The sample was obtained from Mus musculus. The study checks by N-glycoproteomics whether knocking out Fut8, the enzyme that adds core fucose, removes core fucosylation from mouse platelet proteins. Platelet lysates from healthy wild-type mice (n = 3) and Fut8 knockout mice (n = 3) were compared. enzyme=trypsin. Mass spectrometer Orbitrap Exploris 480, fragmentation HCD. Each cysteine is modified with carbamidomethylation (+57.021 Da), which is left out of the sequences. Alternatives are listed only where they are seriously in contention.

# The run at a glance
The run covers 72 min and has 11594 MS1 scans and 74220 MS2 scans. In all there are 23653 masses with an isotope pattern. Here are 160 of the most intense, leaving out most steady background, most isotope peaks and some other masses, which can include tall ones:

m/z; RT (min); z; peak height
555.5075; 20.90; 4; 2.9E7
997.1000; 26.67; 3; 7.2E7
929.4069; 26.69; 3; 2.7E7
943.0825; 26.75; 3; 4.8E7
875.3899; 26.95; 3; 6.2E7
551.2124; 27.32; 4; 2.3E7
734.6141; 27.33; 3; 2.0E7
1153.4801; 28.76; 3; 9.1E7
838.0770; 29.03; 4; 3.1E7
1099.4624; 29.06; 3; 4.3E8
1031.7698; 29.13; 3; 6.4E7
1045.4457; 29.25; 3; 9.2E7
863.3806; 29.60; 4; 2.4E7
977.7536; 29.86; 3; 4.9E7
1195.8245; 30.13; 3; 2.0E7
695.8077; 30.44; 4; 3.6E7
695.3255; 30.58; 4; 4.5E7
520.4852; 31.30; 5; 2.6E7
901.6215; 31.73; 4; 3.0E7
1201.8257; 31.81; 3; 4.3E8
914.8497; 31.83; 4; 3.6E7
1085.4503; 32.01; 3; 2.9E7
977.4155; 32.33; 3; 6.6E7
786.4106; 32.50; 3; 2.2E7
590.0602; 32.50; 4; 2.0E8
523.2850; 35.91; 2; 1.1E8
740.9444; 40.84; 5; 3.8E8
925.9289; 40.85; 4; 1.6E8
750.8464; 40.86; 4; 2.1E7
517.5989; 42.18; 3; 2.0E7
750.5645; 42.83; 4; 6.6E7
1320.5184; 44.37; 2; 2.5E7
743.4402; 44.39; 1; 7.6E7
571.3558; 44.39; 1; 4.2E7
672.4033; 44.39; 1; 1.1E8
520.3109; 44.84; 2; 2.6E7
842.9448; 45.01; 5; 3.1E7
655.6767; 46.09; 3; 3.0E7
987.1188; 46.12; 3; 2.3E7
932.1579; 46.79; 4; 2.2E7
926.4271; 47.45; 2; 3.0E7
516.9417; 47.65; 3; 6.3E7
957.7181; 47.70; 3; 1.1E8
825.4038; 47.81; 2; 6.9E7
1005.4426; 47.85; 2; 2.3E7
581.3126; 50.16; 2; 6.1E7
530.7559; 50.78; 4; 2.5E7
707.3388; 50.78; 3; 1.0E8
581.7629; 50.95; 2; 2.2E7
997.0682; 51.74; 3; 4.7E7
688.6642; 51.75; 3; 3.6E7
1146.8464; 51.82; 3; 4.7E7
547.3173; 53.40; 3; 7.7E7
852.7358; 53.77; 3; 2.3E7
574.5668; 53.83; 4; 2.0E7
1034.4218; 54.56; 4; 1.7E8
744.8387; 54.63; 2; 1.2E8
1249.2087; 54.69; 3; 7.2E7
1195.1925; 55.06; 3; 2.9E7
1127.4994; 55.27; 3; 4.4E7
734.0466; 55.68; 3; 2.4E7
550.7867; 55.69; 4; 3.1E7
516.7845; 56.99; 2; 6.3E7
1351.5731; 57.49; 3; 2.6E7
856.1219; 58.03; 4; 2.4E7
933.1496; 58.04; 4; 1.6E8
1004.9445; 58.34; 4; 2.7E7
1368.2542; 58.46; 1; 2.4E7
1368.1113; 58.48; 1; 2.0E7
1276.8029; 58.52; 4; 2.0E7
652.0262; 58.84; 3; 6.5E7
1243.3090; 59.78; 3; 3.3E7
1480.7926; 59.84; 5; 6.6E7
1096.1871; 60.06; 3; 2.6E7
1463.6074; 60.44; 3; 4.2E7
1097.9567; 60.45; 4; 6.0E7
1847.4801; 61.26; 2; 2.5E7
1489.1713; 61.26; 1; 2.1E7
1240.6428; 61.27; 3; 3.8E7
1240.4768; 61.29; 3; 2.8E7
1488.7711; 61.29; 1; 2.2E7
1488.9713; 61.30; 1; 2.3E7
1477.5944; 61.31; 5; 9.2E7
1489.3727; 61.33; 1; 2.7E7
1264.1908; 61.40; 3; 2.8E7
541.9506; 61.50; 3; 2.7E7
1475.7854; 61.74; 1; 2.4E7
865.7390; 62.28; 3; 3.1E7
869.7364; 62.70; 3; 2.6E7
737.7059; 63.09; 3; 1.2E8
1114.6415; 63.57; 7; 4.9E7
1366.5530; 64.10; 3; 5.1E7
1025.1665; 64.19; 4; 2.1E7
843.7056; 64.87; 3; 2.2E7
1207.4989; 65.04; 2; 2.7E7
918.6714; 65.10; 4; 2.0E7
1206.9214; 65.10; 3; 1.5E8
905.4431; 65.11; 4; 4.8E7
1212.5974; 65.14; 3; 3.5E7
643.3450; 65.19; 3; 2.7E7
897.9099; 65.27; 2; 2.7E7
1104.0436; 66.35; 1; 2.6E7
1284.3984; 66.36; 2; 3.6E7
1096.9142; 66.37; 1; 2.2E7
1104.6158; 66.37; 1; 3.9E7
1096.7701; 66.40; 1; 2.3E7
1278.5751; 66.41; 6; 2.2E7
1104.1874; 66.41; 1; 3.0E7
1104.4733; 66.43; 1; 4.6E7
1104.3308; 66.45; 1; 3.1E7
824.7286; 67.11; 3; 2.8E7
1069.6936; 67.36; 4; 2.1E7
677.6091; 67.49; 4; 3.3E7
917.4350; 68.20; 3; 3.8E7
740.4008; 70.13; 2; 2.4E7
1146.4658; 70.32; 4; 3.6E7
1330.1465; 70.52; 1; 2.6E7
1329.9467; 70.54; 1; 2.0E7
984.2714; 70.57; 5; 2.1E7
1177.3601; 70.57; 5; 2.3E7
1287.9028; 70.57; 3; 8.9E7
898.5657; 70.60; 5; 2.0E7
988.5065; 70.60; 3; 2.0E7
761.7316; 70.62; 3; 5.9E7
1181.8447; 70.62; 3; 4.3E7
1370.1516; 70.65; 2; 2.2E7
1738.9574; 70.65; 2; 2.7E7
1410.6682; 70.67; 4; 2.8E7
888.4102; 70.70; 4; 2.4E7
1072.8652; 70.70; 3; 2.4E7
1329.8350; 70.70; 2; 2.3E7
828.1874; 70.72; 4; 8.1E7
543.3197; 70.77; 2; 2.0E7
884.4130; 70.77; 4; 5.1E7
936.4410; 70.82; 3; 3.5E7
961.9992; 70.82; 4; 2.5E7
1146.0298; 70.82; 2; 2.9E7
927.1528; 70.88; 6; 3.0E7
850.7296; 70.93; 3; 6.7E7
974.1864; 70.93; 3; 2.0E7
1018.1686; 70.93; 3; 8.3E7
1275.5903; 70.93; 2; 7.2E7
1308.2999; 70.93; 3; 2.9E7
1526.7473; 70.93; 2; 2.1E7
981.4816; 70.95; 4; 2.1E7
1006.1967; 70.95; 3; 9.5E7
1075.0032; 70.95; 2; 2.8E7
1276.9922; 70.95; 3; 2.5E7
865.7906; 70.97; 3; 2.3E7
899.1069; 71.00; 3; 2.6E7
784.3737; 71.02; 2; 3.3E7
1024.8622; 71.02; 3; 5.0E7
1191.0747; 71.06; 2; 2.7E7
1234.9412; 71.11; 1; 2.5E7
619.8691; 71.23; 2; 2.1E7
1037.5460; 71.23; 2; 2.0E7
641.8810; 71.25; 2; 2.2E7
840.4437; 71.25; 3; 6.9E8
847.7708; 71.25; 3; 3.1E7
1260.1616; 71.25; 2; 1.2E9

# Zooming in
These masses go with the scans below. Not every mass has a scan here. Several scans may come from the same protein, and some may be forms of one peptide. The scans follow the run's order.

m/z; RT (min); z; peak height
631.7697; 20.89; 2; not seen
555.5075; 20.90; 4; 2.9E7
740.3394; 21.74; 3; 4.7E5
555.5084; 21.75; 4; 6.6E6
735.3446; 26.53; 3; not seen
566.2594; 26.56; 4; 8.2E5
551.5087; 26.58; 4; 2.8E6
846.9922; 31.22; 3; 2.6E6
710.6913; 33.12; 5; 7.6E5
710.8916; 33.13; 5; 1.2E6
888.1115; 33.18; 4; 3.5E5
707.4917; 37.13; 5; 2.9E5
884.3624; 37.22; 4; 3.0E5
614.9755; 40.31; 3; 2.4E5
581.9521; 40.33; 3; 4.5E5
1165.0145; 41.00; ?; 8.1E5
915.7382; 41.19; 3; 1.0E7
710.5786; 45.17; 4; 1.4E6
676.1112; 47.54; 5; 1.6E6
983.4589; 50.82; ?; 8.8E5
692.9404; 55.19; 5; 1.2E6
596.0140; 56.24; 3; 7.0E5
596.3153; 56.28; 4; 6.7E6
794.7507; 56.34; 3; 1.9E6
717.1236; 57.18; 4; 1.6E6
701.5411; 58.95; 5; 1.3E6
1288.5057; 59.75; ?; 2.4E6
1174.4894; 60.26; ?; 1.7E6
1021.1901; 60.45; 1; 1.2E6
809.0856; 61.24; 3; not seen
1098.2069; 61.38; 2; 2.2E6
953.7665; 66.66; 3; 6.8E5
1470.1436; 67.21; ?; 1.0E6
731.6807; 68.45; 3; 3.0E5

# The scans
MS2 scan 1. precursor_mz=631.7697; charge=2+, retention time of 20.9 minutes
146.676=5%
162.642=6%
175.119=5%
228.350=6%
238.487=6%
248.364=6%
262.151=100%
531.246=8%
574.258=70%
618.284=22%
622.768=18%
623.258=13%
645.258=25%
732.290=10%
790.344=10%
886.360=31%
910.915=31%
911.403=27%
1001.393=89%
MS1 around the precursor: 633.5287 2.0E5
Fragment ions:
m/z 175.119: y1 +R
m/z 262.151: y2 +S
m/z 618.284: y6
m/z 574.258: y12++
m/z 645.258: b7
m/z 732.290: b8 +S
m/z 886.360: b10 +PG
m/z 1001.393: b11 +D
m/z 622.768: p-H2O++
m/z 623.258: p-NH3++
ID: DGGSRGDSPGDSR - 99%
Protein: Fibrinogen alpha chain (Fga, E9PV24)

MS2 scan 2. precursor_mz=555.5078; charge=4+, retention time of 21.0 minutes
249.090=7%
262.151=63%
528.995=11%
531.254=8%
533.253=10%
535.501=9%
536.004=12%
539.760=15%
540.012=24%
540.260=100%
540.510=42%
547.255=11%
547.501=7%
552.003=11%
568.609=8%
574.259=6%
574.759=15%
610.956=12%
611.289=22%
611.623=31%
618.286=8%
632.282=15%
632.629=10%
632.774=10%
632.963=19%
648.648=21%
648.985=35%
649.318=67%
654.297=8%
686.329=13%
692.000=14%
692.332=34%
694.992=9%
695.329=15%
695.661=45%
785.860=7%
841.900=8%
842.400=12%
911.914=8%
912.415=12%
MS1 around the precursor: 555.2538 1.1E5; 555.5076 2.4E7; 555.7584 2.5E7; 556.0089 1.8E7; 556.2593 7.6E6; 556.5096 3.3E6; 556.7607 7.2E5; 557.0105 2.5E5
Against scan 1, this peptide measures about 956.48 Da heavier. Recurring here: that scan's y2, y6 and y12++.
Fragment ions:
m/z 262.151: y2 +SR
m/z 531.254: y5 +PGD
m/z 618.286: y6 +S
m/z 574.259: y12++
m/z 841.900: y17-H2O++
m/z 842.400: y17-NH3++
m/z 249.090: a2
ID: M(+15.99)ELERPGKDGGSRGDSPGDSR - 60%
Protein: Fibrinogen alpha chain (Fga, E9PV24), if the peptide is right

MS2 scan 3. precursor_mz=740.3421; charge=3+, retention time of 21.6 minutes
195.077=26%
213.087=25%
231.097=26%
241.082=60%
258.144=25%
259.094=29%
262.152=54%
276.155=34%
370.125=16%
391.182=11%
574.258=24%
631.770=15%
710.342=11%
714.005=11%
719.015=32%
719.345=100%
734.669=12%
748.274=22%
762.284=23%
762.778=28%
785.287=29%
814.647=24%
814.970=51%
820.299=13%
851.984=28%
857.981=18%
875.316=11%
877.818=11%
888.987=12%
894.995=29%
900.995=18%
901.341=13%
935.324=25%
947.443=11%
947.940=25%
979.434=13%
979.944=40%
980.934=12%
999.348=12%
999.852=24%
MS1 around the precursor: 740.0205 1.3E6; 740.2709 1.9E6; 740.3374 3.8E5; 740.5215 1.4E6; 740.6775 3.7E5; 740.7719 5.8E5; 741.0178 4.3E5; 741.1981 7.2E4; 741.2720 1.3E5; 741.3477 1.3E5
Fragment ions:
m/z 262.152: y2 +SR
m/z 574.258: y12++
m/z 631.770: y13++ +D
m/z 979.434: b19++
m/z 213.087: b2-CH4SO
m/z 734.669: p-NH3+++
ID: M(+15.99)ELERPGKDGGSRGDSPGDSR - 60%
Protein: Fibrinogen alpha chain (Fga, E9PV24), if the peptide is right

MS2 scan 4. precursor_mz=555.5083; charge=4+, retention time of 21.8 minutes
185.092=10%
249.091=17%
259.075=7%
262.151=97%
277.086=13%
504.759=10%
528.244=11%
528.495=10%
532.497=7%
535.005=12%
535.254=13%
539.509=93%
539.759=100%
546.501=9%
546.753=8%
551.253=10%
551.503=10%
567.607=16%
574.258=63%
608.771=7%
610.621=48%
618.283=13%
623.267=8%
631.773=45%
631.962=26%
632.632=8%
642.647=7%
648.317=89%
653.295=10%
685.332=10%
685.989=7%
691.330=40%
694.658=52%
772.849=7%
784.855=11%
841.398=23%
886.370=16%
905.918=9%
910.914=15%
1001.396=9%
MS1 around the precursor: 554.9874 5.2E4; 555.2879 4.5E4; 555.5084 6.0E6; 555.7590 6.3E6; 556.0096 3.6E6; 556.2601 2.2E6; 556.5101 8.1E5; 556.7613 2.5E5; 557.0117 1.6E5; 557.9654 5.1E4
Relative to scan 1, the neutral mass is about 956.48 Da heavier. Shared peaks include that scan's y2, y6 and y12++.
Fragment ions:
m/z 262.151: y2 +SR
m/z 618.283: y6
m/z 574.258: y12++
m/z 631.773: y13++ +D
m/z 772.849: y16++ +PGK
m/z 567.607: y17+++ +R
m/z 610.621: y18+++ +E
m/z 648.317: y19+++ +L
m/z 691.330: y20+++ +E
m/z 277.086: b2 +M(+15.99)E
m/z 653.295: b19+++
m/z 259.075: b2-H2O
m/z 528.244: b9-NH3++
m/z 249.091: a2
m/z 539.509: p-CH4SO++++
m/z 551.253: p-NH3++++
m/z 185.092: internal SP
m/z 539.759: p-CH4SO++++ isotope
m/z 551.503: p-NH3++++ isotope
ID: M(+15.99)ELERPGKDGGSRGDSPGDSR - 90%
Protein: Fibrinogen alpha chain (Fga, E9PV24)

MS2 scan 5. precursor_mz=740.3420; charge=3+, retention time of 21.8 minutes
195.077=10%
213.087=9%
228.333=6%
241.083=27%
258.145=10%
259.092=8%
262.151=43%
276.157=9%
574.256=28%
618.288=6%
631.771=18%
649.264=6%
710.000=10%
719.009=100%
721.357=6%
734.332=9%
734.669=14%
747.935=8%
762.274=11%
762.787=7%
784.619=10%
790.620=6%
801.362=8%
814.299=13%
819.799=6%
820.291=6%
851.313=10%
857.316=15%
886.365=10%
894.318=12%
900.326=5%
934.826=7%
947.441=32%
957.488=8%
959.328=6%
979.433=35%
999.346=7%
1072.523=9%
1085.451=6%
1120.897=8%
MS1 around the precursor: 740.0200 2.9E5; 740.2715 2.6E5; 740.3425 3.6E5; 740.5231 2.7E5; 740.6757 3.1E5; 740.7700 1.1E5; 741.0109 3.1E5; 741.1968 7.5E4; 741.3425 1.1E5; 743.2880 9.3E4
Same neutral mass as scan 4, in a different charge state and at about the same time. The peaks in common include scan 4's y2, y6, y12++ and y13++.
Fragment ions:
m/z 262.151: y2 +SR
m/z 618.288: y6
m/z 574.256: y12++
m/z 631.771: y13++ +D
m/z 957.488: b8
m/z 1072.523: b9 +D
m/z 801.362: b15++
m/z 979.433: b19++
m/z 213.087: b2-CH4SO
m/z 719.009: p-CH4SO+++
m/z 734.332: p-H2O+++
m/z 734.669: p-NH3+++
ID: M(+15.99)ELERPGKDGGSRGDSPGDSR - 60%
Protein: Fibrinogen alpha chain (Fga, E9PV24), if the peptide is right

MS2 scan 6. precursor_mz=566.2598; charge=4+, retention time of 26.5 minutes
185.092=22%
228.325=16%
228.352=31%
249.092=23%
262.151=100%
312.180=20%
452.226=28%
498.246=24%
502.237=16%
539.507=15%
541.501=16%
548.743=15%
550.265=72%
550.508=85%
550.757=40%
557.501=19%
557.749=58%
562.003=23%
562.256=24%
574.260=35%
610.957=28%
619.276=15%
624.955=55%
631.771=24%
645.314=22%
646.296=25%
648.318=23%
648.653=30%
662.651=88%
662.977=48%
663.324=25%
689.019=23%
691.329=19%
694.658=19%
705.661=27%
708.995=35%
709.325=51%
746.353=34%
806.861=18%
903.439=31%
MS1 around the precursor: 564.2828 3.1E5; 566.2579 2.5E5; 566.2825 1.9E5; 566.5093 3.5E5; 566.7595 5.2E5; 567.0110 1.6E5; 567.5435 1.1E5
Fragment ions:
m/z 262.151: y2 +SR
m/z 574.260: y12++
m/z 631.771: y13++ +D
m/z 624.955: y18+++
m/z 662.651: y19+++ +L
m/z 705.661: y20+++ +E
m/z 249.092: a2
m/z 562.003: p-NH3++++
m/z 562.256: p-NH3++++ isotope
ID: M(+15.99)ELERPGK(+43.01)DGGSRGDSPGDSR - 15%; or (+43.01)-M(+15.99)ELERPGKDGGSRGDSPGDSR - 15%
The fragments leave the site open.
Protein: Fibrinogen alpha chain (Fga, E9PV24), if the peptide is right

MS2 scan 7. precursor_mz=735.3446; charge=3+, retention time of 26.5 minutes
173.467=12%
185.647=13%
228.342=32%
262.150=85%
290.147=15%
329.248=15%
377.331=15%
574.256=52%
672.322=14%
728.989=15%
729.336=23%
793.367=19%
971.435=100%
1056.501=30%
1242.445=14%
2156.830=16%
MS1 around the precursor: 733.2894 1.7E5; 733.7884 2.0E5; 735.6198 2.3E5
Fragment ions:
m/z 262.150: y2 +SR
m/z 574.256: y12++
m/z 1056.501: b9
m/z 793.367: b15++
m/z 971.435: b19++
m/z 729.336: p-NH3+++
ID: MELERPGKDGGSRGDSPGDSR selected as M+1 - 60%
Protein: Fibrinogen alpha chain (Fga, E9PV24), if the peptide is right

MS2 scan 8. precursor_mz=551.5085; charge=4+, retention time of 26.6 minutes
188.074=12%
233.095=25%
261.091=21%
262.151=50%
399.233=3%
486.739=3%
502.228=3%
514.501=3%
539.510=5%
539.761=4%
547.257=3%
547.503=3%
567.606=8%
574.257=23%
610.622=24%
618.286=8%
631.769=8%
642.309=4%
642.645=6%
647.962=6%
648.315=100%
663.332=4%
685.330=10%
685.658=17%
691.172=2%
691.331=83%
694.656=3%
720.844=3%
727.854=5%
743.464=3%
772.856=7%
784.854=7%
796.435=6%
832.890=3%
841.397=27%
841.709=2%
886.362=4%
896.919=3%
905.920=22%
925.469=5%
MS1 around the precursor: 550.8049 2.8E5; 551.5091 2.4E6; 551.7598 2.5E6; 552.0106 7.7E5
Compared with scan 4, this peptide measures about 16.00 Da lighter. The peaks in common include that scan's y6, y12++, y13++, y16++, y17+++, y18+++, y19+++ and y20+++. Moved by the same mass, divided by the ion's charge: scan 4's b2 to 261.091, b19+++ to 647.962.
Fragment ions:
m/z 262.151: y2 +SR
m/z 618.286: y6
m/z 574.257: y12++
m/z 631.769: y13++ +D
m/z 772.856: y16++ +PGK
m/z 567.606: y17+++ +R
m/z 610.622: y18+++ +E
m/z 648.315: y19+++ +L
m/z 691.331: y20+++ +E
m/z 261.091: b2 +ME
m/z 647.962: b19+++
m/z 784.854: b15-NH3++
m/z 233.095: a2
m/z 547.257: p-NH3++++
m/z 399.233: internal LER
m/z 547.503: p-NH3++++ isotope
ID: MELERPGKDGGSRGDSPGDSR - 90%
Protein: Fibrinogen alpha chain (Fga, E9PV24)

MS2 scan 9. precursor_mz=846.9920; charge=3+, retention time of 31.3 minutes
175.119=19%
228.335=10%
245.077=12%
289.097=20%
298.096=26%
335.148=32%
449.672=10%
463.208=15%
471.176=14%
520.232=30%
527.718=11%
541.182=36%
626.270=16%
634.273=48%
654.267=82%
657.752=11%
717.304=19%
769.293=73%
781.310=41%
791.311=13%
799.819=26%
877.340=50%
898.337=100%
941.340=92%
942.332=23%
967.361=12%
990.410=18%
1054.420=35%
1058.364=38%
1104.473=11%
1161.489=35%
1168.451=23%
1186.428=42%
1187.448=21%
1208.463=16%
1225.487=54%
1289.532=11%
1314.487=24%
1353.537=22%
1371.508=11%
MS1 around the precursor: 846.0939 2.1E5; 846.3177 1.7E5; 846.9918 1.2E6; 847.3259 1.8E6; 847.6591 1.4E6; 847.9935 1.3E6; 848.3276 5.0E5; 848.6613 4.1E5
Fragment ions:
m/z 175.119: y1 +R
m/z 335.148: y2 +C
m/z 463.208: y3 +Q
m/z 520.232: y4 +G
m/z 634.273: y5 +N
m/z 781.310: y6 +M(+15.99)
m/z 941.340: y7 +C
m/z 471.176: y7++
m/z 1054.420: y8 +L
m/z 527.718: y8++
m/z 1225.487: y10 +GN
m/z 1353.537: y11 +Q
m/z 298.096: b2 +HC
m/z 541.182: b4 +QD
m/z 654.267: b5 +I
m/z 769.293: b6 +D
m/z 898.337: b7 +E
m/z 449.672: b7++
m/z 1058.364: b8 +C
m/z 1186.428: b9 +Q
m/z 1314.487: b10 +Q
m/z 657.752: b10++
m/z 1371.508: b11 +G
m/z 799.819: b13++ +NL
m/z 877.340: y7-CH4SO
m/z 1104.473: y9-CH4SO
m/z 1161.489: y10-CH4SO
m/z 1208.463: y10-NH3
m/z 791.311: b13-NH3++
m/z 626.270: a5
m/z 245.077: internal DE
m/z 289.097: internal CQ
ID: HCQDIDECQQGNLCM(+15.99)NGQCR - 99%
Protein: Latent-transforming growth factor beta-binding protein 1 (Ltbp1, Q8CG19)

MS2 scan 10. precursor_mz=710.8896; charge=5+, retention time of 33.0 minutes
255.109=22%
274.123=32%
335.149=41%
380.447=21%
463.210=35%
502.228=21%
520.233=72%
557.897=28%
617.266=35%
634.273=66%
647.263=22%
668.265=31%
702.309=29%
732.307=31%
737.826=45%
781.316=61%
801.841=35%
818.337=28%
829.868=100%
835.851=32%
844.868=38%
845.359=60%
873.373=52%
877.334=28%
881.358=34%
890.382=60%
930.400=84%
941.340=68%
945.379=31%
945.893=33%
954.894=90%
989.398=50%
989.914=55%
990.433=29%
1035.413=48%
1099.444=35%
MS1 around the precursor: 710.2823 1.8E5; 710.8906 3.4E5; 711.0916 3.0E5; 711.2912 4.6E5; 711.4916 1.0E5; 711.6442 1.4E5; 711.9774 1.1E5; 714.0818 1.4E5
Fragment ions:
m/z 335.149: y2 +CR
m/z 463.210: y3 +Q
m/z 520.233: y4 +G
m/z 634.273: y5 +N
m/z 781.316: y6 +M(+15.99)
m/z 941.340: y7 +C
m/z 890.382: b15++
m/z 954.894: b16++ +E
m/z 990.433: y8-CH4SO
m/z 877.334: y14-NH3++
m/z 945.893: b16-H2O++
ID: GYSPTPDHRHCQDIDECQQGNLCM(+15.99)NGQCR selected as M+1 - 75%; or GYSPTPDHRHCQDIDECQ(+0.98)QGNLCM(+15.99)NGQCR - 10%
A deamidated peptide is hard to tell from a heavier isotope of the unmodified one.
Protein: Latent-transforming growth factor beta-binding protein 1 (Ltbp1, Q8CG19)

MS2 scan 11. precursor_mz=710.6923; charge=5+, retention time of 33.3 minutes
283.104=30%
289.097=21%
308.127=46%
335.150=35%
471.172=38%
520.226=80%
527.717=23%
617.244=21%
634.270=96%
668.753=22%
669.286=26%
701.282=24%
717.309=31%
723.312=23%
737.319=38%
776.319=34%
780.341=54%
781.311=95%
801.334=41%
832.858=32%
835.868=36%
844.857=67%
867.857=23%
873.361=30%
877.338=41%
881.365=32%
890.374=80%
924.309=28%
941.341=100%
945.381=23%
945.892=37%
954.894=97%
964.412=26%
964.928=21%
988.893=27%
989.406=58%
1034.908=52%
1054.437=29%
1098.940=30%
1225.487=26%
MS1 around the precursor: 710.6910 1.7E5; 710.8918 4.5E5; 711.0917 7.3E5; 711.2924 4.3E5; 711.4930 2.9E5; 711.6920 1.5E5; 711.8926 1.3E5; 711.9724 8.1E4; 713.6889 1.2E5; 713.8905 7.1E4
Against scan 9, this peptide measures about 1010.47 Da heavier. Recurring here: scan 9's y4, y5, y6, y7, y7++, y8, y8++ and y10. Shifted by that mass, divided by the ion's charge: scan 9's b7++ to 954.894 (b16++ here).
Fragment ions:
m/z 335.150: y2 +CR
m/z 520.226: y4 +GQ
m/z 634.270: y5 +N
m/z 781.311: y6 +M(+15.99)
m/z 941.341: y7 +C
m/z 471.172: y7++
m/z 1054.437: y8 +L
m/z 527.717: y8++
m/z 1225.487: y10 +GN
m/z 308.127: b3 +GYS
m/z 776.319: b13++
m/z 832.858: b14++ +I
m/z 890.374: b15++ +D
m/z 954.894: b16++ +E
m/z 1034.908: b17++ +C
m/z 1098.940: b18++ +Q
m/z 617.244: y5-NH3
m/z 717.309: y6-CH4SO
m/z 924.309: y7-NH3
m/z 668.753: y11-NH3++
m/z 877.338: y14-NH3++
m/z 881.365: b15-H2O++
m/z 945.892: b16-H2O++
m/z 289.097: internal CQ
ID: GYSPTPDHRHCQDIDECQQGNLCM(+15.99)NGQCR - 99%
Protein: Latent-transforming growth factor beta-binding protein 1 (Ltbp1, Q8CG19)

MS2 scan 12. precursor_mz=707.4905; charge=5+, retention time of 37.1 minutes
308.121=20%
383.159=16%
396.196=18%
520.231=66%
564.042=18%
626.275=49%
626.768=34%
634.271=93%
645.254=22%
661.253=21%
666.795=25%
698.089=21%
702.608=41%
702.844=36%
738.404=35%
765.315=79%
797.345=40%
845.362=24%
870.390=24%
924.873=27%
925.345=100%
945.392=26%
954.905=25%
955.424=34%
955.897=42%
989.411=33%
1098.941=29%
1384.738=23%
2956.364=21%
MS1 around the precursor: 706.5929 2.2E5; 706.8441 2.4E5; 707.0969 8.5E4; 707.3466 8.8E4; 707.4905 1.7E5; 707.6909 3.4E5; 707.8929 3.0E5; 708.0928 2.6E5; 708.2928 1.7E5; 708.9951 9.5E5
Relative to scan 11, the neutral mass is about 16.01 Da lighter. Shared peaks include scan 11's b3, b16++, b18++, y4 and y5. Moved by the same mass: scan 11's y6 to 765.315, y7 to 925.345.
Fragment ions:
m/z 520.231: y4
m/z 634.271: y5 +N
m/z 765.315: y6 +M
m/z 383.159: y6++
m/z 925.345: y7 +C
m/z 308.121: b3 +GYS
m/z 954.905: b16++
m/z 1098.941: b18++ +CQ
ID: GYSPTPDHRHCQDIDECQQGNLCMNGQCR - 90%
Protein: Latent-transforming growth factor beta-binding protein 1 (Ltbp1, Q8CG19)

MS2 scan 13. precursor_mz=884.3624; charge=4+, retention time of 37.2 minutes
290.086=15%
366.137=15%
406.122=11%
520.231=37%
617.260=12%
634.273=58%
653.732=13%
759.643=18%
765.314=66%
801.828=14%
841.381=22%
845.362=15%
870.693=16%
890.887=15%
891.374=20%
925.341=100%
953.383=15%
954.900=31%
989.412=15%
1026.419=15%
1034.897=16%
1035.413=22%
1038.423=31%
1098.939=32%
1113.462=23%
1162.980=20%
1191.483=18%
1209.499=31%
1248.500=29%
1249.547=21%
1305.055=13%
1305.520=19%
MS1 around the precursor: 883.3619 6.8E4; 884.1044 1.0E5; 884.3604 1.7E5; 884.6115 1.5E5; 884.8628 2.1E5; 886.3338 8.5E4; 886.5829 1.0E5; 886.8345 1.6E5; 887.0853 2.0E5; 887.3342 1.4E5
Fragment ions:
m/z 520.231: y4
m/z 634.273: y5 +N
m/z 765.314: y6 +M
m/z 925.341: y7 +C
m/z 1038.423: y8 +L
m/z 1209.499: y10 +GN
m/z 1113.462: y18++
m/z 954.900: b16++
m/z 1034.897: b17++ +C
m/z 1098.939: b18++ +Q
m/z 1162.980: b19++ +Q
m/z 1191.483: b20++ +G
m/z 1248.500: b21++ +N
m/z 1305.055: b22++ +L
m/z 1026.419: b17-NH3++
m/z 406.122: internal CMN
ID: GYSPTPDHRHCQDIDECQQGNLCMNGQCR selected as M+1 - 90%
Protein: Latent-transforming growth factor beta-binding protein 1 (Ltbp1, Q8CG19)

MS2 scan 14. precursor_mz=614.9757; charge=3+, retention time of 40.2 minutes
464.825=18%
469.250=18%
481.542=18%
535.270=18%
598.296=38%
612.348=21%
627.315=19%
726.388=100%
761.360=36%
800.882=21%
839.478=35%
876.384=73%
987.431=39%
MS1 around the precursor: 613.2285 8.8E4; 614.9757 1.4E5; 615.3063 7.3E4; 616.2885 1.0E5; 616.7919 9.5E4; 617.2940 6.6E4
Fragment ions:
m/z 469.250: y4
m/z 598.296: y5 +E
m/z 761.360: y6 +Y
m/z 876.384: y7 +D
m/z 612.348: b5
m/z 726.388: b6 +N
m/z 839.478: b7 +L
m/z 987.431: y8-NH3
ID: VNREINLQDYEGHQK - 99%
Protein: Fibrinogen alpha chain (Fga, E9PV24)

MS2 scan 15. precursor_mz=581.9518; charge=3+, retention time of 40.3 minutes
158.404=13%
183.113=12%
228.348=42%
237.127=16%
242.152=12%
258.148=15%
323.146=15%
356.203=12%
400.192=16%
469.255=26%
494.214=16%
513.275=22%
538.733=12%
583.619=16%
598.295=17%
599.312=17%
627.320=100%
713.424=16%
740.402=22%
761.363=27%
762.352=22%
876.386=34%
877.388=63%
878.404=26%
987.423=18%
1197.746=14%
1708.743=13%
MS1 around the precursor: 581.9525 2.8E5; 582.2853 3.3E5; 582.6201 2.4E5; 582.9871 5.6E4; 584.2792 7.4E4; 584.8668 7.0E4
Relative to scan 14, this peptide measures about 99.07 Da lighter. The two peak together, so the shorter may have broken off the longer in the ion source. The peaks in common include that scan's y4, y5, y6 and y7. Moved by the same mass: scan 14's b5 to 513.275 (b4 here), b6 to 627.320 (b5 here), b7 to 740.402 (b6 here).
Fragment ions:
m/z 469.255: y4
m/z 598.295: y5 +E
m/z 761.363: y6 +Y
m/z 876.386: y7 +D
m/z 400.192: b3 +NRE
m/z 513.275: b4 +I
m/z 627.320: b5 +N
m/z 740.402: b6 +L
m/z 258.148: y2-NH3
m/z 987.423: y8-NH3
m/z 494.214: y8-NH3++
m/z 323.146: internal GHQ
ID: NREINLQDYEGHQK - 99%
Protein: Fibrinogen alpha chain (Fga, E9PV24)

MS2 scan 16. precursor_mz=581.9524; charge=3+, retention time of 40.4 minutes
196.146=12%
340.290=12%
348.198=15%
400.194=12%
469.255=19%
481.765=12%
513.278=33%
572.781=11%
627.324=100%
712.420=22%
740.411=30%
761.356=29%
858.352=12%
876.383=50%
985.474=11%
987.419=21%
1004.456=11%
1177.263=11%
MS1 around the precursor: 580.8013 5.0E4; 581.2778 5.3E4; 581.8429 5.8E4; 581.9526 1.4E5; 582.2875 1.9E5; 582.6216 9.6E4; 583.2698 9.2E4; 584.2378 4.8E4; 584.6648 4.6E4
The same precursor as scan 15 and at about the same time. Shared peaks include that scan's b3, b4, b5, b6, y4, y6 and y7.
Fragment ions:
m/z 469.255: y4
m/z 761.356: y6 +YE
m/z 876.383: y7 +D
m/z 1004.456: y8 +Q
m/z 400.194: b3 +NRE
m/z 513.278: b4 +I
m/z 627.324: b5 +N
m/z 740.411: b6 +L
m/z 987.419: y8-NH3
ID: NREINLQDYEGHQK - 99%
Protein: Fibrinogen alpha chain (Fga, E9PV24)

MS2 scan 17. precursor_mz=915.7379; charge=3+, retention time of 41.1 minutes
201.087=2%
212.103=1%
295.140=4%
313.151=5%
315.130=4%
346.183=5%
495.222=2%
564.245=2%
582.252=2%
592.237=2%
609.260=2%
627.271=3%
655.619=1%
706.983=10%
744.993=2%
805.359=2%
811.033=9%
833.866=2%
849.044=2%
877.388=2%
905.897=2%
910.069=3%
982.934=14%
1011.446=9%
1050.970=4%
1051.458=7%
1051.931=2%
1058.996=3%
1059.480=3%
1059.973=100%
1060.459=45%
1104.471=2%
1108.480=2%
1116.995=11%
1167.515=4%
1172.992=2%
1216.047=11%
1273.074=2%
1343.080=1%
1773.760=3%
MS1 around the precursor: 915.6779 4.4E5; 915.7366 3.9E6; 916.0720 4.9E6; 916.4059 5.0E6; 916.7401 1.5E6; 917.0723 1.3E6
Fragment ions:
m/z 346.183: y3 +GNR
m/z 1104.471: y12
m/z 805.359: y15++ +YWR
m/z 833.866: y16++ +G
m/z 877.388: y17++ +S
m/z 905.897: y18++ +G
m/z 982.934: y20++ +PG
m/z 1011.446: y21++ +G
m/z 1059.973: y22++ +P
m/z 1116.995: y23++ +N
m/z 1167.515: y24++ +T
m/z 1216.047: y25++ +P
m/z 811.033: y25+++
m/z 1273.074: y26++ +N
m/z 849.044: y26+++
m/z 201.087: b2 +AE
m/z 315.130: b3 +N
m/z 627.271: b6 +PTN
m/z 1050.970: y22-H2O++
m/z 1051.458: y22-NH3++
m/z 1108.480: y23-NH3++
m/z 495.222: b5-H2O
m/z 609.260: b6-H2O
m/z 910.069: p-NH3+++
m/z 212.103: internal NP
m/z 295.140: internal NPT-H2O
m/z 313.151: internal NPT
ID: AENPTNPGPGGSGYWRPGNSGSGSDGNR - 90%
Protein: Fibrinogen alpha chain (Fga, E9PV24)

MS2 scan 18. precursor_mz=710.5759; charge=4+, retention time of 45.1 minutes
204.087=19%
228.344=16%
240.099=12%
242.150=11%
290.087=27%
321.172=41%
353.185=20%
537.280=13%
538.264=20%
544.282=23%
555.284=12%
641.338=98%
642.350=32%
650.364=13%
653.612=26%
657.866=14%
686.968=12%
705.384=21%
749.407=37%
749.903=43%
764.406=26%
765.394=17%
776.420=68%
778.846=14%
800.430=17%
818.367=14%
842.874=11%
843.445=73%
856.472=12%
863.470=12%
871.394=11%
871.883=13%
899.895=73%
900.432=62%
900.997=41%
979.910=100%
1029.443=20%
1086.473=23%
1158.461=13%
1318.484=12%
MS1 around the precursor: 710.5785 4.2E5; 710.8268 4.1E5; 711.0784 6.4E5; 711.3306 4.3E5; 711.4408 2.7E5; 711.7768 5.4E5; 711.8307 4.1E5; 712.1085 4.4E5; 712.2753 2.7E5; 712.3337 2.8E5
Fragment ions:
m/z 544.282: y5
m/z 641.338: y6 +P
m/z 321.172: y6++
m/z 856.472: y8 +SK
m/z 778.846: y13++
m/z 842.874: y14++ +Q
m/z 871.394: y15++ +G
m/z 899.895: y16++ +G
m/z 979.910: y17++ +C
m/z 653.612: y17+++
m/z 1029.443: y18++ +V
m/z 1086.473: y19++ +N
m/z 555.284: b5
m/z 240.099: b2-NH3
m/z 353.185: b3-NH3
m/z 537.280: b5-H2O
m/z 538.264: b5-NH3
m/z 650.364: b6-H2O
m/z 764.406: b7-H2O
m/z 765.394: b7-NH3
m/z 863.470: b8-H2O
m/z 242.150: internal QL
ID: QQLQGINVCGGQCCHGWSKPPGSQR - 90%
Protein: Latent-transforming growth factor beta-binding protein 1 (Ltbp1, Q8CG19)

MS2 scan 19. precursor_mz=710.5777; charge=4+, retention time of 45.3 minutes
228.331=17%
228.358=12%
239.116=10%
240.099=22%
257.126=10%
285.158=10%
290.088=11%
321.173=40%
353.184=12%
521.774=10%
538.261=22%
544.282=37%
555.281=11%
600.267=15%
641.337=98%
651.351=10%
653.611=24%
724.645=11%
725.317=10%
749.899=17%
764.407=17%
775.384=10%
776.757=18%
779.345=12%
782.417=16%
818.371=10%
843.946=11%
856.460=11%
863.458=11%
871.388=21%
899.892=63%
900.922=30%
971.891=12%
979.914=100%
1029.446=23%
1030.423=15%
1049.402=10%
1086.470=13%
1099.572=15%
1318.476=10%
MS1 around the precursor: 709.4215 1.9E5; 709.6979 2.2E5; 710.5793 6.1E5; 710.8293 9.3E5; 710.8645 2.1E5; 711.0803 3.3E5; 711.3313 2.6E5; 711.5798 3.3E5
The same precursor as scan 18 and at about the same time. The peaks in common include that scan's y6++, y8, y15++, y16++, y17++, y17+++, y18++ and y19++.
Fragment ions:
m/z 544.282: y5
m/z 641.337: y6 +P
m/z 321.173: y6++
m/z 856.460: y8 +SK
m/z 521.774: y9++ +W
m/z 1099.572: y10 +G
m/z 871.388: y15++
m/z 899.892: y16++ +G
m/z 600.267: y16+++
m/z 979.914: y17++ +C
m/z 653.611: y17+++
m/z 1029.446: y18++ +V
m/z 1086.470: y19++ +N
m/z 724.645: y19+++
m/z 257.126: b2 +QQ
m/z 555.281: b5 +LQG
m/z 782.417: b7 +IN
m/z 239.116: b2-H2O
m/z 240.099: b2-NH3
m/z 353.184: b3-NH3
m/z 538.261: b5-NH3
m/z 651.351: b6-NH3
m/z 764.407: b7-H2O
m/z 285.158: internal GIN
ID: QQLQGINVCGGQCCHGWSKPPGSQR - 99%
Protein: Latent-transforming growth factor beta-binding protein 1 (Ltbp1, Q8CG19)

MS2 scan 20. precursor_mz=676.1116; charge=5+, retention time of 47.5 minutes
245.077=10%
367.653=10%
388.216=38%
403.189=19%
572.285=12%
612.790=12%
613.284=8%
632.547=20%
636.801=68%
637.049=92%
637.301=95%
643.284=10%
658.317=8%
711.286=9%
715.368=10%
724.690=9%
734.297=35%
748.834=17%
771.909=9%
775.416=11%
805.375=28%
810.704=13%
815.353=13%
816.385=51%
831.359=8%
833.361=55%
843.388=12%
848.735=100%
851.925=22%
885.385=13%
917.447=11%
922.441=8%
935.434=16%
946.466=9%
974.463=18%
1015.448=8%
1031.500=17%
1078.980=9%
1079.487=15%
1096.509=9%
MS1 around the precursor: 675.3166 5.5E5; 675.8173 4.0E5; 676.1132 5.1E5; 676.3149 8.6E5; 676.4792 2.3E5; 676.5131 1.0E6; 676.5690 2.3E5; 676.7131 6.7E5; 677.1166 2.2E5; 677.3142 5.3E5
Fragment ions:
m/z 388.216: y4
m/z 775.416: y7 +VCK
m/z 935.434: y8 +C
m/z 715.368: y12++
m/z 771.909: y13++ +L
m/z 851.925: y14++ +C
m/z 917.447: y15++ +M
m/z 974.463: y17++ +GG
m/z 1031.500: y18++ +N
m/z 816.385: y21+++ +PCQ
m/z 848.735: y22+++ +P
m/z 734.297: b6
m/z 367.653: b6++
m/z 833.361: b7 +V
m/z 815.353: b7-H2O
ID: CTKPSCVPPCQNGGMCLRPQLCVCKPGSK - 90%
Protein: Latent-transforming growth factor beta-binding protein 1 (Ltbp1, Q8CG19)

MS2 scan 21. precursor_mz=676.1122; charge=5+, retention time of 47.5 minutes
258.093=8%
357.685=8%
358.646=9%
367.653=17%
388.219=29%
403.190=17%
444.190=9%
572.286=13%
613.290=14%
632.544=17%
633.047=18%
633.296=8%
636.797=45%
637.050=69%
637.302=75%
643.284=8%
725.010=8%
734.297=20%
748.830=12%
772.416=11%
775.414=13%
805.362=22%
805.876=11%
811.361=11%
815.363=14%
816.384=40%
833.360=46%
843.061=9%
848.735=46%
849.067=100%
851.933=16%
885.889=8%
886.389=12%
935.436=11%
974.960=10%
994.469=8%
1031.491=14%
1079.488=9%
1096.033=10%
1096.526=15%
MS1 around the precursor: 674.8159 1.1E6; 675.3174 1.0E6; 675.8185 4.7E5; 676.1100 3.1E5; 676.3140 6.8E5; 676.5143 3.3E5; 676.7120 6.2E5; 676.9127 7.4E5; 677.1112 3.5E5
The same precursor as scan 20 and at about the same time. Shared peaks include that scan's b7, y4, y7, y8, y14++, y18++, y21+++ and y22+++.
Fragment ions:
m/z 388.219: y4
m/z 775.414: y7 +VCK
m/z 935.436: y8 +C
m/z 851.933: y14++
m/z 1031.491: y18++
m/z 816.384: y21+++ +PCQ
m/z 848.735: y22+++ +P
m/z 734.297: b6
m/z 367.653: b6++
m/z 833.360: b7 +V
m/z 358.646: b6-H2O++
m/z 815.363: b7-H2O
m/z 444.190: internal PSCV
m/z 849.067: y22+++ isotope
ID: CTKPSCVPPCQNGGMCLRPQLCVCKPGSK - 90%
Protein: Latent-transforming growth factor beta-binding protein 1 (Ltbp1, Q8CG19)

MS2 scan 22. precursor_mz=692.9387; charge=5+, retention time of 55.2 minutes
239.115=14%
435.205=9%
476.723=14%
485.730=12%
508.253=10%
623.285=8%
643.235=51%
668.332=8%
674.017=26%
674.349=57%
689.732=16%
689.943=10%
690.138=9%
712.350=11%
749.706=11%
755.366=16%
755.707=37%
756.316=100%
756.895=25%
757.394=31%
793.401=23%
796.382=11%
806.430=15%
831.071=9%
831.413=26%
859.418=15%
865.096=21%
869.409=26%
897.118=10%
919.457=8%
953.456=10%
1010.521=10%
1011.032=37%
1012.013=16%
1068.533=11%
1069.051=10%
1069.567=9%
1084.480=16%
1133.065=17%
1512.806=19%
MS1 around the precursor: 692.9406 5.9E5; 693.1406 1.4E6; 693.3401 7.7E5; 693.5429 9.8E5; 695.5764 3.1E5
Fragment ions:
m/z 1512.806: y14
m/z 756.895: y14++
m/z 806.430: y15++ +V
m/z 1010.521: y19++
m/z 674.017: y19+++
m/z 712.350: y20+++ +D
m/z 755.366: y21+++ +E
m/z 831.071: y23+++ +NI
m/z 239.115: b2 +TH
m/z 643.235: b6
m/z 756.316: b7 +I
m/z 869.409: b8 +L
m/z 435.205: b8++
m/z 485.730: b9++ +T
m/z 1084.480: b10 +N
m/z 476.723: b9-H2O++
m/z 508.253: internal PSSHV
m/z 674.349: y19+++ isotope
m/z 755.707: y21+++ isotope
m/z 757.394: y14++ isotope
ID: THSDSDILTNIEDPSSHVPEFSSSSKTSTVKK - 90%
Protein: Fibrinogen alpha chain (Fga, E9PV24)

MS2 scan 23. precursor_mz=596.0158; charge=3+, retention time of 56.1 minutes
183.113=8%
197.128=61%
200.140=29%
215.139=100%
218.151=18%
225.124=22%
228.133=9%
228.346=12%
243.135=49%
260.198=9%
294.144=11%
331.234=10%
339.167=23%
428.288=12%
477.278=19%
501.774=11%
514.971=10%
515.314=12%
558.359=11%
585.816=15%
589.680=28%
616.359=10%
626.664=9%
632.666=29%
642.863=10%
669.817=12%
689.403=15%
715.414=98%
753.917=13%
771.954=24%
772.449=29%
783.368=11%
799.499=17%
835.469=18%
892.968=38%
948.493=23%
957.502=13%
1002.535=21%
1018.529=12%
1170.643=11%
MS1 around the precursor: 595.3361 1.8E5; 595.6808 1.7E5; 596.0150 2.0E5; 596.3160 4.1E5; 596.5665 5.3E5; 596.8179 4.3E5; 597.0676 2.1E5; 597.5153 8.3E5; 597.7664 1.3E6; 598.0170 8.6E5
Fragment ions:
m/z 260.198: y2 +LK
m/z 331.234: y3 +A
m/z 428.288: y4 +P
m/z 616.359: y10++
m/z 715.414: y12++ +PT
m/z 771.954: y13++ +L
m/z 514.971: y13+++
m/z 243.135: b2 +EL
m/z 477.278: b8++
m/z 225.124: b2-H2O
m/z 215.139: a2
m/z 589.680: p-H2O+++
m/z 772.449: y13++ isotope
ID: ELLPTKDRQYLPALK selected as M+1 - 99%
Protein: Fibrinogen alpha chain (Fga, E9PV24)

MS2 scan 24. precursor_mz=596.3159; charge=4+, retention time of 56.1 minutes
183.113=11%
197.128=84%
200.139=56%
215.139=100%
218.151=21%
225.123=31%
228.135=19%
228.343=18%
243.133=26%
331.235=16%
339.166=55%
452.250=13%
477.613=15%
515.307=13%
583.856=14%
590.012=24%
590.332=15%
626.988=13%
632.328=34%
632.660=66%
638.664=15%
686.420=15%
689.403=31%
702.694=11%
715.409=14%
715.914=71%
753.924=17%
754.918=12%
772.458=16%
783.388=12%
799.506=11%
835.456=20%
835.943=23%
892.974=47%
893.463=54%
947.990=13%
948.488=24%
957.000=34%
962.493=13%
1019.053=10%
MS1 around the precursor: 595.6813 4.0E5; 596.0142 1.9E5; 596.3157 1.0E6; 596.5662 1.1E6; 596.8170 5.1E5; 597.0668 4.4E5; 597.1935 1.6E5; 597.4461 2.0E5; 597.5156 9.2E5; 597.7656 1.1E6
Fragment ions:
m/z 218.151: y2 +AK
m/z 331.235: y3 +I
m/z 686.420: y6 +QQV
m/z 799.506: y7 +L
m/z 689.403: y12++
m/z 753.924: y13++ +E
m/z 835.456: y14++ +Y
m/z 892.974: y15++ +D
m/z 957.000: y16++ +Q
m/z 243.133: b2 +EI
m/z 200.139: y2-H2O
m/z 583.856: y10-NH3++
m/z 947.990: y16-H2O++
m/z 948.488: y16-NH3++
m/z 225.123: b2-H2O
m/z 339.166: b3-H2O
m/z 452.250: b4-H2O
m/z 215.139: a2
m/z 228.135: internal IN
ID: EINLQDYEGHQKQLQQVIAK - 99%
Protein: Fibrinogen alpha chain (Fga, E9PV24)

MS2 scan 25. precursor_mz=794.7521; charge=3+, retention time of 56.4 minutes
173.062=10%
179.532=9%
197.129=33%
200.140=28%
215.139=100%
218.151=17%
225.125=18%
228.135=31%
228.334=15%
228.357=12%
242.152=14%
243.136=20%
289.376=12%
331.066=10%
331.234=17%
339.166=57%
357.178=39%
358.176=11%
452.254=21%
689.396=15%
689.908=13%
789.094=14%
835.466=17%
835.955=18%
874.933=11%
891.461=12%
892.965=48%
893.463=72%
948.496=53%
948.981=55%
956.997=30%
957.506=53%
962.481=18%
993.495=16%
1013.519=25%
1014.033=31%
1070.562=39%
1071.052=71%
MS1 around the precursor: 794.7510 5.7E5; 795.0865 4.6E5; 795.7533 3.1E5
Same neutral mass as scan 24, in a different charge state and at about the same time. Shared peaks include that scan's b2, y2, y3, y12++, y14++, y15++ and y16++.
Fragment ions:
m/z 218.151: y2 +AK
m/z 331.234: y3 +I
m/z 689.396: y12++
m/z 835.466: y14++ +YE
m/z 892.965: y15++ +D
m/z 956.997: y16++ +Q
m/z 1070.562: y18++ +NL
m/z 243.136: b2 +EI
m/z 357.178: b3 +N
m/z 200.140: y2-H2O
m/z 948.496: y16-NH3++
m/z 225.125: b2-H2O
m/z 339.166: b3-H2O
m/z 452.254: b4-H2O
m/z 215.139: a2
m/z 228.135: internal IN
m/z 242.152: internal LQ
m/z 893.463: y15++ isotope
m/z 957.506: y16++ isotope
ID: EINLQDYEGHQKQLQQVIAK - 90%
Protein: Fibrinogen alpha chain (Fga, E9PV24)

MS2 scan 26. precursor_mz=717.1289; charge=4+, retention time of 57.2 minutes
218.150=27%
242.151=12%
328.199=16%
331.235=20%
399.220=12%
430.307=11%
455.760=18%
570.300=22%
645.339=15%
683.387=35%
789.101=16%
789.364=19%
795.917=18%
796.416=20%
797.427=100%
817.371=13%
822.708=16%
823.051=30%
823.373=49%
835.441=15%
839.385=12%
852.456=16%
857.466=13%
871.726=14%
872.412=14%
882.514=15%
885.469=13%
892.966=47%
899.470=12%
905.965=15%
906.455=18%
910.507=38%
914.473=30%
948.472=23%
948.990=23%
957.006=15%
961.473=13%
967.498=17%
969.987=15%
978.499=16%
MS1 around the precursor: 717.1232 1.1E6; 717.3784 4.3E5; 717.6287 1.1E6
Fragment ions:
m/z 218.150: y2 +AK
m/z 331.235: y3 +I
m/z 430.307: y4 +V
m/z 914.473: y15++
m/z 978.499: y16++ +Q
m/z 570.300: b5
m/z 683.387: b6 +I
m/z 797.427: b7 +N
m/z 399.220: b7++
m/z 910.507: b8 +L
m/z 455.760: b8++
m/z 969.987: b16++
m/z 905.965: y15-NH3++
m/z 961.473: b16-NH3++
m/z 882.514: a8
m/z 242.151: internal LQ
ID: AVNREINLQDYEGHQK(+43.01)QLQQVIAK - 30%
Protein: Fibrinogen alpha chain (Fga, E9PV24), if the peptide is right

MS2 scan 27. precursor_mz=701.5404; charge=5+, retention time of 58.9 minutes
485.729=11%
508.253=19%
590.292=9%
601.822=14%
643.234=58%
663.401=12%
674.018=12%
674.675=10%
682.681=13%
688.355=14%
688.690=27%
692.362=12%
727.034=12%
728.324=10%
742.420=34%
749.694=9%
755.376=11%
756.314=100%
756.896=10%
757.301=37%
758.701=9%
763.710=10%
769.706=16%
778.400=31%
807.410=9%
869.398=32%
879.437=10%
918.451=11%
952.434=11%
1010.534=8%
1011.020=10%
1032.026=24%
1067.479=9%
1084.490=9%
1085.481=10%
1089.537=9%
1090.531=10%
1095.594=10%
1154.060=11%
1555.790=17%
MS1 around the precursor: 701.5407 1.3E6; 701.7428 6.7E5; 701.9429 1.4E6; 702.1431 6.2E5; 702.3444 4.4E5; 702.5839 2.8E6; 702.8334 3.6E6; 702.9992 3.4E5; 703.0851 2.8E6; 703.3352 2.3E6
Fragment ions:
m/z 663.401: y6
m/z 1095.594: y10
m/z 1555.790: y14
m/z 778.400: y14++
m/z 1032.026: y19++
m/z 688.355: y19+++
m/z 1089.537: y20++ +D
m/z 1154.060: y21++ +E
m/z 769.706: y21+++
m/z 807.410: y22+++ +I
m/z 643.234: b6
m/z 756.314: b7 +I
m/z 869.398: b8 +L
m/z 485.729: b9++ +T
m/z 1084.490: b10 +N
m/z 952.434: b9-H2O
m/z 1067.479: b10-NH3
m/z 590.292: b11-H2O++
m/z 728.324: a7
m/z 508.253: internal PSSHV
m/z 688.690: y19+++ isotope
ID: THSDSDILTNIEDPSSHVPEFSSSSK(+43.01)TSTVKK - 35%
Protein: Fibrinogen alpha chain (Fga, E9PV24), if the peptide is right

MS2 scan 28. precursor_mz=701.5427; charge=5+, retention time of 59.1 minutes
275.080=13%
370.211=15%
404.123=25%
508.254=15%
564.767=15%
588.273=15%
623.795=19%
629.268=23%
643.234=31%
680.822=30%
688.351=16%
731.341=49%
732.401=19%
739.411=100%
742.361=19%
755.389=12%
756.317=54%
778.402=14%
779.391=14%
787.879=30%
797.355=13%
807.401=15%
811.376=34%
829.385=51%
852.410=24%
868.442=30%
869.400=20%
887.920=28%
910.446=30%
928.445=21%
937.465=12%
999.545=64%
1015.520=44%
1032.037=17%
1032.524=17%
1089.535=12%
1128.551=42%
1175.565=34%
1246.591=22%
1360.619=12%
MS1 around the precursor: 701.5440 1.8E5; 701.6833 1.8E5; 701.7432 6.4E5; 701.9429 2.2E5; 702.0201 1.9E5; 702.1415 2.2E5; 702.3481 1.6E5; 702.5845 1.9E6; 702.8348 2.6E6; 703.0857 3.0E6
Fragment ions:
m/z 778.402: y14++
m/z 688.351: y19+++
m/z 1089.535: y20++ +D
m/z 807.401: y22+++ +IE
m/z 643.234: b6
m/z 756.317: b7 +I
m/z 869.400: b8 +L
ID: THSDSDILTNIEDPSSHVPEFSSSSK(+43.01)TSTVKK - 15%; or THSDSDILTNIEDPSSHVPEFSSSSKTSTVK(+43.01)K - 15%; or THSDSDILTNIEDPSSHVPEFSSSSKTSTVKK(+43.01) - 5%
The fragments leave the site open.
Protein: Fibrinogen alpha chain (Fga, E9PV24), if the peptide is right

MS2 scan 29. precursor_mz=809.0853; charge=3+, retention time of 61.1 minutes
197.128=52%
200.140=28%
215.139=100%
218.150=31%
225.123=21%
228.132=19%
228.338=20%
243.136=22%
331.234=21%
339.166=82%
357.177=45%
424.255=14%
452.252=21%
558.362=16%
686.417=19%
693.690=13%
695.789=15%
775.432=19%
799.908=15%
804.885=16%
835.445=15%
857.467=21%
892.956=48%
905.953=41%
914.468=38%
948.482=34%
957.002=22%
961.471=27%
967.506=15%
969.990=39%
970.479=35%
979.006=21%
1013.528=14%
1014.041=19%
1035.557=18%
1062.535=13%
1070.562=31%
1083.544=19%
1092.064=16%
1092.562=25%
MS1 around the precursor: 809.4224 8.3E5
Fragment ions:
m/z 218.150: y2 +AK
m/z 331.234: y3 +I
m/z 558.362: y5 +QV
m/z 686.417: y6 +Q
m/z 775.432: y13++
m/z 914.468: y15++ +DY
m/z 1092.064: y18++ +NLQ
m/z 243.136: b2 +EI
m/z 357.177: b3 +N
m/z 200.140: y2-H2O
m/z 905.953: y15-NH3++
m/z 969.990: y16-NH3++
m/z 1083.544: y18-NH3++
m/z 225.123: b2-H2O
m/z 339.166: b3-H2O
m/z 452.252: b4-H2O
m/z 215.139: a2
m/z 228.132: internal IN
m/z 1092.562: y18++ isotope
ID: EINLQDYEGHQK(+43.01)QLQQVIAK - 30%
Protein: Fibrinogen alpha chain (Fga, E9PV24), if the peptide is right

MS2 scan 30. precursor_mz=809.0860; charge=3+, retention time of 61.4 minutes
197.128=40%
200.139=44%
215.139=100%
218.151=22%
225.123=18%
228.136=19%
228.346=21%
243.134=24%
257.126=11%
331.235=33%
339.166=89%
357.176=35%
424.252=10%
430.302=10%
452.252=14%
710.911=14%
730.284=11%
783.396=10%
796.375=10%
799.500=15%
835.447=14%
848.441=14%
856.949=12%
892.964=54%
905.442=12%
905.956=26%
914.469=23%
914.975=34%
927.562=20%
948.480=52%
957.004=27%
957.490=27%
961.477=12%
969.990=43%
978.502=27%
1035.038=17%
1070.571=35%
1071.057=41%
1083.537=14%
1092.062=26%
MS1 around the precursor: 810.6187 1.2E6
Relative to scan 24, the neutral mass is about 43.00 Da heavier. Recurring here: scan 24's b2, y2, y3 and y7. Moved by the same mass, divided by the ion's charge: scan 24's y12++ to 710.911, y14++ to 856.949, y15++ to 914.469, y16++ to 978.502.
Fragment ions:
m/z 218.151: y2 +AK
m/z 331.235: y3 +I
m/z 430.302: y4 +V
m/z 799.500: y7 +LQQ
m/z 927.562: y8 +Q
m/z 710.911: y12++
m/z 856.949: y14++ +YE
m/z 914.469: y15++ +D
m/z 978.502: y16++ +Q
m/z 1035.038: y17++ +L
m/z 1092.062: y18++ +N
m/z 243.134: b2 +EI
m/z 357.176: b3 +N
m/z 200.139: y2-H2O
m/z 848.441: y14-NH3++
m/z 905.956: y15-NH3++
m/z 969.990: y16-NH3++
m/z 1083.537: y18-NH3++
m/z 225.123: b2-H2O
m/z 339.166: b3-H2O
m/z 452.252: b4-H2O
m/z 215.139: a2
m/z 228.136: internal IN
m/z 257.126: internal QQ
m/z 914.975: y15++ isotope
ID: EINLQDYEGHQK(+43.01)QLQQVIAK - 80%
Protein: Fibrinogen alpha chain (Fga, E9PV24), if the peptide is right

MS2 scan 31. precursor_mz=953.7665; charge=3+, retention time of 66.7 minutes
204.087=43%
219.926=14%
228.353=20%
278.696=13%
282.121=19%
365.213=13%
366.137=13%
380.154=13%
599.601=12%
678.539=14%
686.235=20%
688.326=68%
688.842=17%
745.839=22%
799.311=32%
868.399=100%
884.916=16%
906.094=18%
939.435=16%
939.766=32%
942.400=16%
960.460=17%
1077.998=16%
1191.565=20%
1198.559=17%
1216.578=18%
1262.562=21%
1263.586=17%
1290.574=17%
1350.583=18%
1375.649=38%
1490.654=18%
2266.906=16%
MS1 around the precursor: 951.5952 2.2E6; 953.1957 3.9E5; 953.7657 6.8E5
Fragment ions:
m/z 868.399: y8
m/z 1191.565: y11 +SHV
m/z 1375.649: y13 +PS
m/z 688.326: y13++
m/z 1490.654: y14 +D
m/z 745.839: y14++
m/z 282.121: b2 +(+43.01)-TH
m/z 686.235: b6
m/z 799.311: b7 +I
ID: (+43.01)-THSDSDILTNIEDPSSHVPEFSSSSK - 35%
Protein: Fibrinogen alpha chain (Fga, E9PV24), if the peptide is right

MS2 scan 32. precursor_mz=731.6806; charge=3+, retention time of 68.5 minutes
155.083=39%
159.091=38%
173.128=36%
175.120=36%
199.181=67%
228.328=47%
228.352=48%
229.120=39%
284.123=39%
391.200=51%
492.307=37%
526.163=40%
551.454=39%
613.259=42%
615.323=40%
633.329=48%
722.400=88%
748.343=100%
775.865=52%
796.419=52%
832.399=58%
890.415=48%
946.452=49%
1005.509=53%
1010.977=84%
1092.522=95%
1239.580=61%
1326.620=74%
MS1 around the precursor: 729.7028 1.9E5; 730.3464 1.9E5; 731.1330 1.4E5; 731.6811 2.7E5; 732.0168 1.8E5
Fragment ions:
m/z 175.120: y1 +R
m/z 391.200: y3 +SE
m/z 633.329: y5 +EL
m/z 748.343: y6 +D
m/z 1092.522: y10
m/z 1239.580: y11 +F
m/z 1326.620: y12 +S
m/z 775.865: y14++ +SH
m/z 832.399: y15++ +I
m/z 946.452: y17++ +LD
m/z 1010.977: y18++ +E
m/z 155.083: b2-H2O
m/z 284.123: b3-H2O
m/z 229.120: internal LD
ID: ATELDISHSFSGSLDELSER - 99%
Protein: Fibrinogen alpha chain (Fga, E9PV24)

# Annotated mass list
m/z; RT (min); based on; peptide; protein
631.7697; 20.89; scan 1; DGGSRGDSPGDSR; Fga
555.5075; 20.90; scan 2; M(+15.99)ELERPGKDGGSRGDSPGDSR (uncertain); Fga, if the peptide is right
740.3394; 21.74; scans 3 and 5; M(+15.99)ELERPGKDGGSRGDSPGDSR (uncertain); Fga, if the peptide is right
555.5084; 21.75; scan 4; M(+15.99)ELERPGKDGGSRGDSPGDSR; Fga
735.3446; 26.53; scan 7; MELERPGKDGGSRGDSPGDSR selected as M+1 (uncertain); Fga, if the peptide is right
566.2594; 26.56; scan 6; M(+15.99)ELERPGK(+43.01)DGGSRGDSPGDSR (only a guess); Fga, if the peptide is right
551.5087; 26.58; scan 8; MELERPGKDGGSRGDSPGDSR; Fga
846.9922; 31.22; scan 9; HCQDIDECQQGNLCM(+15.99)NGQCR; Ltbp1
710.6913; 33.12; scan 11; GYSPTPDHRHCQDIDECQQGNLCM(+15.99)NGQCR; Ltbp1
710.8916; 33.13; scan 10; GYSPTPDHRHCQDIDECQQGNLCM(+15.99)NGQCR selected as M+1 (uncertain); Ltbp1
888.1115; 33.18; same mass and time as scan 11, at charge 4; GYSPTPDHRHCQDIDECQQGNLCM(+15.99)NGQCR; Ltbp1
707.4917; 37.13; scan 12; GYSPTPDHRHCQDIDECQQGNLCMNGQCR; Ltbp1
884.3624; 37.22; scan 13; GYSPTPDHRHCQDIDECQQGNLCMNGQCR selected as M+1; Ltbp1
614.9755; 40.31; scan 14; VNREINLQDYEGHQK; Fga
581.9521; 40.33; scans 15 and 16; NREINLQDYEGHQK; Fga
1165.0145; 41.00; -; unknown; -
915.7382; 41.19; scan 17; AENPTNPGPGGSGYWRPGNSGSGSDGNR; Fga
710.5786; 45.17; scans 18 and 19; QQLQGINVCGGQCCHGWSKPPGSQR; Ltbp1
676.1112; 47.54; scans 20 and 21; CTKPSCVPPCQNGGMCLRPQLCVCKPGSK; Ltbp1
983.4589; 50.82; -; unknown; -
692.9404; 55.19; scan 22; THSDSDILTNIEDPSSHVPEFSSSSKTSTVKK; Fga
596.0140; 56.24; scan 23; ELLPTKDRQYLPALK selected as M+1; Fga
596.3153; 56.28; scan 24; EINLQDYEGHQKQLQQVIAK; Fga
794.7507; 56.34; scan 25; EINLQDYEGHQKQLQQVIAK; Fga
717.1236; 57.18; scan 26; AVNREINLQDYEGHQK(+43.01)QLQQVIAK (only a guess); Fga, if the peptide is right
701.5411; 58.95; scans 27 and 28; THSDSDILTNIEDPSSHVPEFSSSSK(+43.01)TSTVKK (only a guess); Fga, if the peptide is right
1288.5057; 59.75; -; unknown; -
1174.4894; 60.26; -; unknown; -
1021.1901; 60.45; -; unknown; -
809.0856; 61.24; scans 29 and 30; EINLQDYEGHQK(+43.01)QLQQVIAK (uncertain); Fga, if the peptide is right
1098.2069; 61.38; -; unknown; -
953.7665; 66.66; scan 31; (+43.01)-THSDSDILTNIEDPSSHVPEFSSSSK (only a guess); Fga, if the peptide is right
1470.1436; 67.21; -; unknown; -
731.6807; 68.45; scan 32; ATELDISHSFSGSLDELSER; Fga

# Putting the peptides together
- Scans 1, 4, 8, 14, 15, 16, 17, 22, 23, 24, 25 and 32: 9 peptides of Fibrinogen alpha chain (Fga, E9PV24). These scans cover residues 189-226, 260-280, 296-323, 441-460 and 486-517 of its 789 residues. Scans 2, 3, 5, 6, 7, 26, 27, 28, 29, 30 and 31 may belong here too.
- Scans 9, 10, 11, 12, 13, 18, 19, 20 and 21: 4 peptides of Latent-transforming growth factor beta-binding protein 1 (Ltbp1, Q8CG19). These scans cover residues 155-208 and 1059-1087 of its 1712 residues.